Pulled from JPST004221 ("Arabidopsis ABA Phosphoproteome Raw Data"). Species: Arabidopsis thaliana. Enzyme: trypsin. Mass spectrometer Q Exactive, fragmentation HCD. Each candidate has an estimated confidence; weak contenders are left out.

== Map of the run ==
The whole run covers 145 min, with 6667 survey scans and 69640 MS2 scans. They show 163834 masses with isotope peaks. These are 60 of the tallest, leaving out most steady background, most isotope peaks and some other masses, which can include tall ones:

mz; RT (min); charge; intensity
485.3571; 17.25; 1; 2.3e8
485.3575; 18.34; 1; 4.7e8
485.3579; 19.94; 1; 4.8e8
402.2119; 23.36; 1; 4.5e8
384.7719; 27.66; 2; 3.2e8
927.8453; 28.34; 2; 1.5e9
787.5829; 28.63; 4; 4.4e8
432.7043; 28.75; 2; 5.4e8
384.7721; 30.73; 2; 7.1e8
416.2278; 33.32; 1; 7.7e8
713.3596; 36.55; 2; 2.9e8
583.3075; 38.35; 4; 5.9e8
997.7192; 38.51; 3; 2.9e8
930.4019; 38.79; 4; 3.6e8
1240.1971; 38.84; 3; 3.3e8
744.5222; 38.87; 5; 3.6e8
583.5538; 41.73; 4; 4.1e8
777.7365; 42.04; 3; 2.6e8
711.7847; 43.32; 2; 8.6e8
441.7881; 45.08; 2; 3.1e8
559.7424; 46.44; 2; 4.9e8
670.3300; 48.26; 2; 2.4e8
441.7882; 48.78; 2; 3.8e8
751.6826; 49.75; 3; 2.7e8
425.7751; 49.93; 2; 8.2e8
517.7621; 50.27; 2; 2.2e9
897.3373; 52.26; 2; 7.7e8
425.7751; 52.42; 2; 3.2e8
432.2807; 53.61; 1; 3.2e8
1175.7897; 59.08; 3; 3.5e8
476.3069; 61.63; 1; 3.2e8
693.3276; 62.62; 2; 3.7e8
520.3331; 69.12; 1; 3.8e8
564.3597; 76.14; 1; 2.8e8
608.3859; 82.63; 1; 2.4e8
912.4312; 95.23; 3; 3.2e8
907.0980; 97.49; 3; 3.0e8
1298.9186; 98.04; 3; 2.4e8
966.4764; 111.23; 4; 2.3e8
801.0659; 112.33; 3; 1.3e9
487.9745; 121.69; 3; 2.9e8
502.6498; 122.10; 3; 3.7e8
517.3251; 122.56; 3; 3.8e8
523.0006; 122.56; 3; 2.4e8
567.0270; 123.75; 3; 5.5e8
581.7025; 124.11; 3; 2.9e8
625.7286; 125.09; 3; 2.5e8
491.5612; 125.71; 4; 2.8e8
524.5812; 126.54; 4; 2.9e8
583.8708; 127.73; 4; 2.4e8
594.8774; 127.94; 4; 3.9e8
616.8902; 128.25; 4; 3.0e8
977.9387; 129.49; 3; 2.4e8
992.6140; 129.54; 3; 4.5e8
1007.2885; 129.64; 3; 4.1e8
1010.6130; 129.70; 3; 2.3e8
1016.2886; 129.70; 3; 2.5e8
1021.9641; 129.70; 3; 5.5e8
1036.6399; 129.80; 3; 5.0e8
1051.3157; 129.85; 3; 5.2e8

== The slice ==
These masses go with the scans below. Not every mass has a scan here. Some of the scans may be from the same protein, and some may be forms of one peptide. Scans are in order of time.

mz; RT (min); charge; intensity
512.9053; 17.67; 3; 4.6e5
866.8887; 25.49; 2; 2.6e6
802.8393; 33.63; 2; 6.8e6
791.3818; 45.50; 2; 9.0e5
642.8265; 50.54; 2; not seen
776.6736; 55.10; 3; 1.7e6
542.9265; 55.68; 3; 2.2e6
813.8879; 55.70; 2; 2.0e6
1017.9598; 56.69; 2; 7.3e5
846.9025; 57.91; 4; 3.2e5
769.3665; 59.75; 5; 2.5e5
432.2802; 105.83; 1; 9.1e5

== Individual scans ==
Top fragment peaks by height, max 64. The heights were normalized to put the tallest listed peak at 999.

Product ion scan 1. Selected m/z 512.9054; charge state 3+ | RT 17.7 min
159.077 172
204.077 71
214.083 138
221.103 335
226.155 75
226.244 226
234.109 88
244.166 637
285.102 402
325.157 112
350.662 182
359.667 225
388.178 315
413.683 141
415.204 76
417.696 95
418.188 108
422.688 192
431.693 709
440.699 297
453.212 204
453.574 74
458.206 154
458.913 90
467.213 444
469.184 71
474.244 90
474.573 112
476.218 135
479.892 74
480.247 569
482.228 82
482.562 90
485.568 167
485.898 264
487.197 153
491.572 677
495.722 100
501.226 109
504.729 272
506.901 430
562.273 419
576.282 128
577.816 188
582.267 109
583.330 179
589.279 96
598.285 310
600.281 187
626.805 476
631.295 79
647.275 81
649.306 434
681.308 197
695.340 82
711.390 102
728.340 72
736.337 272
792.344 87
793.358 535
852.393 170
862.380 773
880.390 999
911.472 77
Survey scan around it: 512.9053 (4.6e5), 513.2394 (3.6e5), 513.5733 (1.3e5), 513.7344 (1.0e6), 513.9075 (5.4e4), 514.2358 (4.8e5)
Peptide call: M(ox)HTTLQQGGRS(ph)PK (near certain)
Marked peaks:
b2-CH4SO	221.103
y2-H2O	226.155
y2	244.166
b2	285.102
b4-H2O	469.184
parent-H3PO4^3	480.247
b4	487.197
parent-CH4SO^3	491.572
parent-H2O^3	506.901
y10^2	576.282
y11-H3PO4^2	577.816
b5-H2O	582.267
y6-H3PO4	583.330
b11-H3PO4^2	598.285
b5	600.281
y11^2	626.805
b11^2	647.275
y6	681.308
y12^2	695.340
y7-H3PO4	711.390
b6	728.340
y7-NH3	792.344

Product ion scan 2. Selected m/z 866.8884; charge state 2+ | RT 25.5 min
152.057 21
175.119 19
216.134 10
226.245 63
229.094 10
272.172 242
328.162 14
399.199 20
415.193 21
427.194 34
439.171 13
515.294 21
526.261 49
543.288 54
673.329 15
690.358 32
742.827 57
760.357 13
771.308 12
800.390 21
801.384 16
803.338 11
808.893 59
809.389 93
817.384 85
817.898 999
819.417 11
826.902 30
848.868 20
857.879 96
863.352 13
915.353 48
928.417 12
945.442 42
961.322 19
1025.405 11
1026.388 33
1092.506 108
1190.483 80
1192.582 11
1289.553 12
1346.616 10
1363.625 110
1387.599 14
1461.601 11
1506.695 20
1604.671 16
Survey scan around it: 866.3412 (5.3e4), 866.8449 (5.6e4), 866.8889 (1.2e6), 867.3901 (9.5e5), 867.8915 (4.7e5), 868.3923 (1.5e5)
Peptide call: KSNNVFQGSSSSAS(ph)PR (very likely)
Marked peaks:
y1	175.119
b2	216.134
internal NN	229.094
y2	272.172
internal NNV	328.162
internal SNNV	415.193
b4-NH3	427.194
y3	439.171
a5	515.294
b5-NH3	526.261
b5	543.288
b6-NH3	673.329
b6	690.358
y8-H3PO4	760.357
y7	771.308
b7-NH3	801.384
y9-H3PO4	817.384
parent-H3PO4^2	817.898
parent-H2O^2	857.879
y9	915.353
b9-NH3	945.442
y10-H2O	1025.405
y10-NH3	1026.388
y11-H3PO4	1092.506
y11	1190.483
y12	1289.553
b14-H3PO4	1363.625
b14	1461.601
y15-H3PO4	1506.695
y15	1604.671

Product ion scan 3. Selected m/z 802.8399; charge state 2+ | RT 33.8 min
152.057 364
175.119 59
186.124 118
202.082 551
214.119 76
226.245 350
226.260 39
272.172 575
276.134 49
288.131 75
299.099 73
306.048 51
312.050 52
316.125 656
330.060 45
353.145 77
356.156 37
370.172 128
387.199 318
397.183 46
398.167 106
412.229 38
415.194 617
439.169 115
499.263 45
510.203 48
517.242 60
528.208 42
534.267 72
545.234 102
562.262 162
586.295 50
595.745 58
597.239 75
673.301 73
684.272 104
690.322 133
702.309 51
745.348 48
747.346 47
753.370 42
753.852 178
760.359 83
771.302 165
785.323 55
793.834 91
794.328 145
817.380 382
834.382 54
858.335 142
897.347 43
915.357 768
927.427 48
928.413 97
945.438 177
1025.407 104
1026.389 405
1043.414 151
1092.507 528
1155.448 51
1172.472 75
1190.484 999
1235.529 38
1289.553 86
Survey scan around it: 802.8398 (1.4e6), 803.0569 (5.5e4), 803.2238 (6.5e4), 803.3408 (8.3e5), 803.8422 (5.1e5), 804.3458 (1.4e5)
Relative to scan 2, the neutral mass is about 128.10 Da lighter. The peaks in common include that scan's y1, y2, y3, y7, y9, y11 and y12. Moved by the same mass: that scan's b5 to 415.194 (b4 here), b6 to 562.262 (b5 here).
Peptide call: SNNVFQGSSSSAS(ph)PR (near certain)
Marked peaks:
y1	175.119
internal NV-CO	186.124
b2	202.082
internal NV	214.119
y2	272.172
internal FQ	276.134
a3	288.131
b3-NH3	299.099
b3	316.125
a4	387.199
b4-H2O	397.183
b4-NH3	398.167
y4-H3PO4	412.229
b4	415.194
y3	439.169
y5-H3PO4	499.263
y4	510.203
a5	534.267
b5-NH3	545.234
b5	562.262
y6-H3PO4	586.295
y11^2	595.745
y5	597.239
y6	684.272
b6	690.322
b7	747.346
parent-H3PO4^2	753.852
y8-H3PO4	760.359
y7	771.302
parent-H2O^2	793.834
parent-NH3^2	794.328
y9-H3PO4	817.380
b8	834.382
y8	858.335
y9-H2O	897.347
y9	915.357
y10-H3PO4	945.438
y10-H2O	1025.407
y10-NH3	1026.389
y10	1043.414
y11-H3PO4	1092.507
y11-H2O	1172.472
y11	1190.484
b13-H3PO4	1235.529
y12	1289.553

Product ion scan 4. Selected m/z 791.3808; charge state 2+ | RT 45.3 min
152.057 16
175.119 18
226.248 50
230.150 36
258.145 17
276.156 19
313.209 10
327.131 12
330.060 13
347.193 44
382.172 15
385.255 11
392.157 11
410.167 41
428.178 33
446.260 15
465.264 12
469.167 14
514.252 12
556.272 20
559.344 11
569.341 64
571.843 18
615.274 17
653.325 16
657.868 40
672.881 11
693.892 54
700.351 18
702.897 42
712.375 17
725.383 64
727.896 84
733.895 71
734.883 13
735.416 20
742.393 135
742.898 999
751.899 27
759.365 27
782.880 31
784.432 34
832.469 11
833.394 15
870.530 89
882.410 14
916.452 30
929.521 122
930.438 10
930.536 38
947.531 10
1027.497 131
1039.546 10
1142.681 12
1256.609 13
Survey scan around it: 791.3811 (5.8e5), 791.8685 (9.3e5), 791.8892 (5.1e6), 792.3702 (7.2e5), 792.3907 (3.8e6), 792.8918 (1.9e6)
Peptide call: KVEEDVPVS(ph)SGISR (long shot) or KVEEDVPVSS(ph)GISR (long shot) or KVEEDVPVSSGIS(ph)R (long shot)
The doubt is over which residue is modified.
Marked peaks, assuming the first:
y1	175.119
b6	700.351
parent-H3PO4^2	742.393
parent-NH3^2	782.880
y8-H3PO4	784.432
y8	882.410
y12-H3PO4	1256.609

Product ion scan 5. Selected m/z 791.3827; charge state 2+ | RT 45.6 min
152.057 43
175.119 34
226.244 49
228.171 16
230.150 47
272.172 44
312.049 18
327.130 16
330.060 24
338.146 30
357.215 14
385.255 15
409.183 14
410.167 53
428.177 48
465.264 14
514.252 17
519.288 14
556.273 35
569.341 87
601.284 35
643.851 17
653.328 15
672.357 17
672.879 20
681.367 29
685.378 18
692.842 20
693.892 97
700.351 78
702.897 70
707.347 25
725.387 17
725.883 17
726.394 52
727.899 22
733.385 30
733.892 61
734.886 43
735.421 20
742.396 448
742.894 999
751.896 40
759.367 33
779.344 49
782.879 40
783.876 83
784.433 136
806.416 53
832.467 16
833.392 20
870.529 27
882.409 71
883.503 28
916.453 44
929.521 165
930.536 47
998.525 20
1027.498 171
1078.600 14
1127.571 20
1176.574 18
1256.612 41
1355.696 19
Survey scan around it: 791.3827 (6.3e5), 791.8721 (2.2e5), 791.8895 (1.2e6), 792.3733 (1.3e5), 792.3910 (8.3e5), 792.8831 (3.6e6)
Peptide call: KVEEDVPVS(ph)SGISR (very likely)
Marked peaks:
y1	175.119
b2	228.171
b3	357.215
y5	519.288
b5	601.284
a6	672.357
b6	700.351
parent-H3PO4^2	742.396
y8-H3PO4	784.433
y8	882.409
y9-H3PO4	883.503
y10-H3PO4	998.525
y11-H3PO4	1127.571
y12-H3PO4	1256.612

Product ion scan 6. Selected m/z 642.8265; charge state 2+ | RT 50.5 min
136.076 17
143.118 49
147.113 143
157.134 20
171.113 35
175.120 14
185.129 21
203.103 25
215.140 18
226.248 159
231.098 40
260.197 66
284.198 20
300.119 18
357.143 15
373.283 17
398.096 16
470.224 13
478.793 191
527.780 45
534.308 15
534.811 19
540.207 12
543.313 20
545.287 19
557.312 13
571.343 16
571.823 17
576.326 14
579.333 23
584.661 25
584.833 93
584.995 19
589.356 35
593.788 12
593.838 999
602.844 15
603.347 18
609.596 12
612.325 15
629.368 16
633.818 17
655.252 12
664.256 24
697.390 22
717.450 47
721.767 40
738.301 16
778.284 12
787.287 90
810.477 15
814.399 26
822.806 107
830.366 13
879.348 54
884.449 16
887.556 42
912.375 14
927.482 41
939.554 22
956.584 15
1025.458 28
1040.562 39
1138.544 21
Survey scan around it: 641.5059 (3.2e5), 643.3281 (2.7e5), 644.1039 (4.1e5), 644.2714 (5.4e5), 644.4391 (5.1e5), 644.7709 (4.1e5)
Peptide call: TES(ph)GLKSEILK (near certain)
Marked peaks:
internal GL-CO	143.118
y1	147.113
internal GL	171.113
a2	203.103
b2	231.098
y2	260.197
b3-H3PO4	300.119
b4-H3PO4	357.143
y3	373.283
b3	398.096
b5-H3PO4	470.224
y9-H3PO4^2	478.793
y9^2	527.780
y10-H3PO4^2	543.313
y5-H2O	571.343
y5	589.356
parent-H3PO4^2	593.838
parent-H2O^2	633.818
y6	717.450
b8-H3PO4	814.399
y8	887.556
b8	912.375
b9-H3PO4	927.482
y9-H3PO4	956.584
b9	1025.458
b10-H3PO4	1040.562
b10	1138.544

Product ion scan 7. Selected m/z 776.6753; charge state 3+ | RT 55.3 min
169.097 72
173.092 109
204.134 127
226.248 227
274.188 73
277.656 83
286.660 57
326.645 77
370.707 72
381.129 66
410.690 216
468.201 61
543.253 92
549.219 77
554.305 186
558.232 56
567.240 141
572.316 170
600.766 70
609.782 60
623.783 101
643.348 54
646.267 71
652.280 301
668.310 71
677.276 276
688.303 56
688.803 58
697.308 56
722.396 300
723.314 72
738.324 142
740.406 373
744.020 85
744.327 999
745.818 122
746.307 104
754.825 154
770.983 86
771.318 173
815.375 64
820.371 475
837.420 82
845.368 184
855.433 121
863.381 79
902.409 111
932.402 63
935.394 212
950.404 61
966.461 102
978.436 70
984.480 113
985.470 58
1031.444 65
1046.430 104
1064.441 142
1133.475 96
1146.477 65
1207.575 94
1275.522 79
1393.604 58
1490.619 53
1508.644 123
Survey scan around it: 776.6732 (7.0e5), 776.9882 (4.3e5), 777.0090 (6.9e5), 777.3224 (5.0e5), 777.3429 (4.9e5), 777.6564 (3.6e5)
Peptide call: GRS(ph)PAQSVSGGSLEDPAPVNS(ph)R (very likely)
Marked peaks:
internal PA	169.097
y5-H3PO4^2	277.656
y5^2	326.645
b3	381.129
y7^2	410.690
y8^2	468.201
b5	549.219
y5-H3PO4	554.305
b12-H2O^2	567.240
b13-H2O^2	623.783
y5	652.280
b6	677.276
b14-H2O^2	688.303
b14-NH3^2	688.803
b14^2	697.308
y7-H3PO4	722.396
y6	723.314
parent-H3PO4^3	744.020
b15-H2O^2	745.818
b7-H2O	746.307
b15^2	754.825
parent-NH3^3	770.983
parent-NH3^3+i	771.318
y7	820.371
y8-H3PO4	837.420
b8-H2O	845.368
b8	863.381
b9-H2O	932.402
y8	935.394
b9	950.404
b11-H3PO4	966.461
b11-H2O	1046.430
b11	1064.441
b12-H2O	1133.475
b14	1393.604
b15-H2O	1490.619
b15	1508.644

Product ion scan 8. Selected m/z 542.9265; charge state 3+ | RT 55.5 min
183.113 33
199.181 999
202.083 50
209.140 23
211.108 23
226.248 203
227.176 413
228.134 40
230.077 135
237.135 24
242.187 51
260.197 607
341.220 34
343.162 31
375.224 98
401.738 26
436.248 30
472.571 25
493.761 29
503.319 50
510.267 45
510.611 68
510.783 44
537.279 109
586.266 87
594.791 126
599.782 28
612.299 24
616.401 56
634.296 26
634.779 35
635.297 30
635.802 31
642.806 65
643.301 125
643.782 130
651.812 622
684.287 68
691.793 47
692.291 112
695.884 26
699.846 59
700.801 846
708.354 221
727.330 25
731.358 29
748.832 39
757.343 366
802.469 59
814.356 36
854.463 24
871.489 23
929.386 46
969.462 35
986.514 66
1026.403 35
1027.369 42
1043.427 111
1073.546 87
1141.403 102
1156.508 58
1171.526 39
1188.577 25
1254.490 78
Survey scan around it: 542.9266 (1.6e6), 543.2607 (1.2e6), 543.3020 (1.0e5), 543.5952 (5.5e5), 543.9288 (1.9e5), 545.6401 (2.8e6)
Peptide call: ILNDSDS(ph)GELKDIK (near certain)
Marked peaks:
a2	199.181
internal ND-CO	202.083
b2	227.176
internal LN	228.134
internal ND	230.077
y2-H2O	242.187
y2	260.197
b3	341.220
internal LND	343.162
y3	375.224
y7^2	401.738
y8-H3PO4^2	436.248
y9-H3PO4^2	493.761
y4	503.319
parent-H3PO4^3	510.267
y10-H3PO4^2	537.279
y10^2	586.266
y11-H3PO4^2	594.791
y5	616.401
y11-H2O^2	634.779
b12-H3PO4^2	635.297
b12-H3PO4^2+i	635.802
y11^2	643.782
y12-H3PO4^2	651.812
b12^2	684.287
y12-H2O^2	691.793
y12-NH3^2	692.291
y12^2	700.801
y13-H3PO4^2	708.354
b7-H3PO4	727.330
y13-NH3^2	748.832
y13^2	757.343
y7	802.469
y8-H3PO4	871.489
y8	969.462
y9-H3PO4	986.514
y10-H3PO4	1073.546
y10	1171.526
y11-H3PO4	1188.577

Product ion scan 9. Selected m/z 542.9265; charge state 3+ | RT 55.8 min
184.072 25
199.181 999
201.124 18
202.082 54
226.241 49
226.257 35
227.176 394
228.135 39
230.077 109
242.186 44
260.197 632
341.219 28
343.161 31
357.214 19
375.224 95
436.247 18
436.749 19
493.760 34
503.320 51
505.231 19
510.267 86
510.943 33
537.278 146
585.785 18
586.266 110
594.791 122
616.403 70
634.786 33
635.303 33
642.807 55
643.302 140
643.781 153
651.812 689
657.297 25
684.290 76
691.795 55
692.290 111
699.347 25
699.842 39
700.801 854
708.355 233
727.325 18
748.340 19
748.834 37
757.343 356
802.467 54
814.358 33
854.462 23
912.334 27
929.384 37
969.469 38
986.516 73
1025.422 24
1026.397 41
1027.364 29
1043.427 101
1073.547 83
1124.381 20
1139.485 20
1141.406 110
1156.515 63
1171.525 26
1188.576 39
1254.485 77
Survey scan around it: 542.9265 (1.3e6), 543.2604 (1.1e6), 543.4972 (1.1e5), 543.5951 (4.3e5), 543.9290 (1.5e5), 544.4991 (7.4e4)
Same precursor as scan 8 and at about the same time. Recurring here: that scan's y5, y7, y8, y10, y10^2, y11^2, y12^2 and y13^2.
Peptide call: ILNDSDS(ph)GELKDIK (near certain)
Marked peaks:
a2	199.181
internal ND-CO	202.082
b2	227.176
internal LN	228.135
internal ND	230.077
y2-H2O	242.186
y2	260.197
b3	341.219
internal LND	343.161
y3-H2O	357.214
y3	375.224
y8-H3PO4^2	436.247
y8-H3PO4^2+i	436.749
y9-H3PO4^2	493.760
y4	503.320
y13^3	505.231
parent-H3PO4^3	510.267
y10-H3PO4^2	537.278
y10^2	586.266
y11-H3PO4^2	594.791
y5	616.403
b12-H3PO4^2	635.303
y11^2	643.781
y12-H3PO4^2	651.812
b12^2	684.290
y12-H2O^2	691.795
y12-NH3^2	692.290
y12^2	700.801
y13-H3PO4^2	708.355
b7-H3PO4	727.325
y13-H2O^2	748.340
y13-NH3^2	748.834
y13^2	757.343
y7	802.467
y8	969.469
y9-H3PO4	986.516
y10-H3PO4	1073.547
y10	1171.525
y11-H3PO4	1188.576

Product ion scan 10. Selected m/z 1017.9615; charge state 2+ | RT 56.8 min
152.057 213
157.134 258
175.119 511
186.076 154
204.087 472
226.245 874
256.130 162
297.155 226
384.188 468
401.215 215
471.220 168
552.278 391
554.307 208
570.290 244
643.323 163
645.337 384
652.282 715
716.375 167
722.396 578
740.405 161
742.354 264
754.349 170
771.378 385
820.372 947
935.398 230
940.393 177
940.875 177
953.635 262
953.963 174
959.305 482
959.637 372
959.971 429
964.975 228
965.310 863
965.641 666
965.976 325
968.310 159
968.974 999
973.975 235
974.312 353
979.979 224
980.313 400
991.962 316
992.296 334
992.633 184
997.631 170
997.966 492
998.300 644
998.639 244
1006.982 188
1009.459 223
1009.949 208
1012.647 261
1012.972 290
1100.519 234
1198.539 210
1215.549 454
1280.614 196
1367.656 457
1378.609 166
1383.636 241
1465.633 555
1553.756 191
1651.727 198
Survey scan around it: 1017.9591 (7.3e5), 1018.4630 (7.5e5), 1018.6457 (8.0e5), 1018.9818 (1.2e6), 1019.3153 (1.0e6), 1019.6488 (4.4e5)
Against scan 7, the neutral mass is about 293.10 Da lighter. The peaks in common include scan 7's y5, y7 and y8. Shifted by that mass: scan 7's b5 to 256.130 (b3 here), b6 to 384.188 (b4 here), b8 to 570.290 (b6 here), b14 to 1100.519 (b12 here), b15 to 1215.549 (b13 here).
Peptide call: SPAQSVSGGSLEDPAPVNS(ph)R (near certain)
Marked peaks:
y1	175.119
b3	256.130
internal PAQ	297.155
b4	384.188
b5	471.220
b6-H2O	552.278
y5-H3PO4	554.307
b6	570.290
y5	652.282
y7-H3PO4	722.396
y7	820.372
y8	935.398
parent-H3PO4^2	968.974
b12	1100.519
b13	1215.549
y13-H3PO4	1280.614
y14-H3PO4	1367.656
y13	1378.609
b15	1383.636
y14	1465.633
y16-H3PO4	1553.756
y16	1651.727

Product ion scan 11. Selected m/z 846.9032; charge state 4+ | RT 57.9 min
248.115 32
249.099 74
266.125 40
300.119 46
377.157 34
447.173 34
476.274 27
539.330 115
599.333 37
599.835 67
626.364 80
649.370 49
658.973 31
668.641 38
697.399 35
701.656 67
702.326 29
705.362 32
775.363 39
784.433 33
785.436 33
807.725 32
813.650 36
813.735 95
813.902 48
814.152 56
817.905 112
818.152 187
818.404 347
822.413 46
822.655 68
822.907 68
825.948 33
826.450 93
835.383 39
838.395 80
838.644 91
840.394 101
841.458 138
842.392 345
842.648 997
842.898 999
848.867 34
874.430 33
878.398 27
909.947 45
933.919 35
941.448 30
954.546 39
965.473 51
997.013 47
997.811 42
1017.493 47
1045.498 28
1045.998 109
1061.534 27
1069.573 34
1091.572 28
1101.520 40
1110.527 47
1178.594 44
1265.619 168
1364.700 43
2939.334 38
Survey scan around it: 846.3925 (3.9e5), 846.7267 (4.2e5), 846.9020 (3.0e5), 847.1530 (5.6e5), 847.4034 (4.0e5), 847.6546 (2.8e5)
Peptide call: QHQAVRPTLS(ph)NEQGEQHVSSSGTQLESEIK (toss-up) or QHQAVRPT(ph)LSNEQGEQHVSSSGTQLESEIK (long shot)
The doubt is over which residue is modified.
Marked peaks, assuming the first:
b2-H2O	248.115
b2-NH3	249.099
b2	266.125
b3-NH3	377.157
y4	476.274
parent-H3PO4^4	822.413
parent-NH3^4	842.648
parent-NH3^4+i	842.898
b15^2	878.398
b16-NH3^2	933.919
y27^3	997.811
y10	1091.572
y11	1178.594
y12	1265.619
y13	1364.700

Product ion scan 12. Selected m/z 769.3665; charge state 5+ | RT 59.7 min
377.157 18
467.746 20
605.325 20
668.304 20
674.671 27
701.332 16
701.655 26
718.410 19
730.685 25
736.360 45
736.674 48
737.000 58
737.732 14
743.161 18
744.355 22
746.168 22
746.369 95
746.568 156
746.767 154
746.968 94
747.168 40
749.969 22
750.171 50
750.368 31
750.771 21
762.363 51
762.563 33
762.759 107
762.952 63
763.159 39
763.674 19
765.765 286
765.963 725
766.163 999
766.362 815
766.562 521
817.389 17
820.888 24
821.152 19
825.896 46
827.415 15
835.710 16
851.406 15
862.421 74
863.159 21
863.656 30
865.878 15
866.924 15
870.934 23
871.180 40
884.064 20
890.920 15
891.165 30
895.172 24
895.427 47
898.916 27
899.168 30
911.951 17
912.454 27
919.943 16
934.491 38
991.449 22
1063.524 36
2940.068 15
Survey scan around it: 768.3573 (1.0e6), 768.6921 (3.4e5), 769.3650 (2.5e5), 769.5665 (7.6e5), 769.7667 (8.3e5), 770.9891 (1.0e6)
Peptide call: QHQAVRPTLS(ph)NEQGEQHVSSSGTQLESEIKNESK (toss-up) or QHQAVRPT(ph)LSNEQGEQHVSSSGTQLESEIKNESK (long shot)
The doubt is over which residue is modified.
Marked peaks, assuming the first:
b3-NH3	377.157
y8^2	467.746
y5	605.325
y6	718.410
parent-H2O^5	765.765
parent-NH3^5	765.963
parent-NH3^5+i	766.163
parent-NH3^5+2i	766.362
parent-NH3^5+3i	766.562
y16^2	862.421
y17^2	911.951
y17^2+i	912.454
y8	934.491
y9	1063.524

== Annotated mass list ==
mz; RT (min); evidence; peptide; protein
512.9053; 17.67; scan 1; M(ox)HTTLQQGGRS(ph)PK; T17F15.80
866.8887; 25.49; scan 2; KSNNVFQGSSSSAS(ph)PR; T17F15.80
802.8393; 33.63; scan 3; SNNVFQGSSSSAS(ph)PR; T17F15.80
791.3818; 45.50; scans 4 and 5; KVEEDVPVS(ph)SGISR; T17F15.80
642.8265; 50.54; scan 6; TES(ph)GLKSEILK; T17F15.80
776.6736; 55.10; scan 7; GRS(ph)PAQSVSGGSLEDPAPVNS(ph)R; T17F15.80
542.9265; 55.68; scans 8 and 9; ILNDSDS(ph)GELKDIK; T17F15.80
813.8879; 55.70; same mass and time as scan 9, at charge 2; ILNDSDS(ph)GELKDIK; T17F15.80
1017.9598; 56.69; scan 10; SPAQSVSGGSLEDPAPVNS(ph)R; T17F15.80
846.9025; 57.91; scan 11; QHQAVRPTLS(ph)NEQGEQHVSSSGTQLESEIK (site uncertain); a variant or close relative of T17F15.80
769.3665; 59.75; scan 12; QHQAVRPTLS(ph)NEQGEQHVSSSGTQLESEIKNESK (only a guess); a variant or close relative of T17F15.80, if the peptide is right
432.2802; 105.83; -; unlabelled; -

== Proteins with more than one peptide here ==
- Scans 1, 2, 3, 5, 6, 7, 8, 9, 10 and 11: 9 peptides of Uncharacterized protein T17F15.80 (T17F15.80, Q9SU68) or of its close relatives. Scans 4 and 12 may belong here too.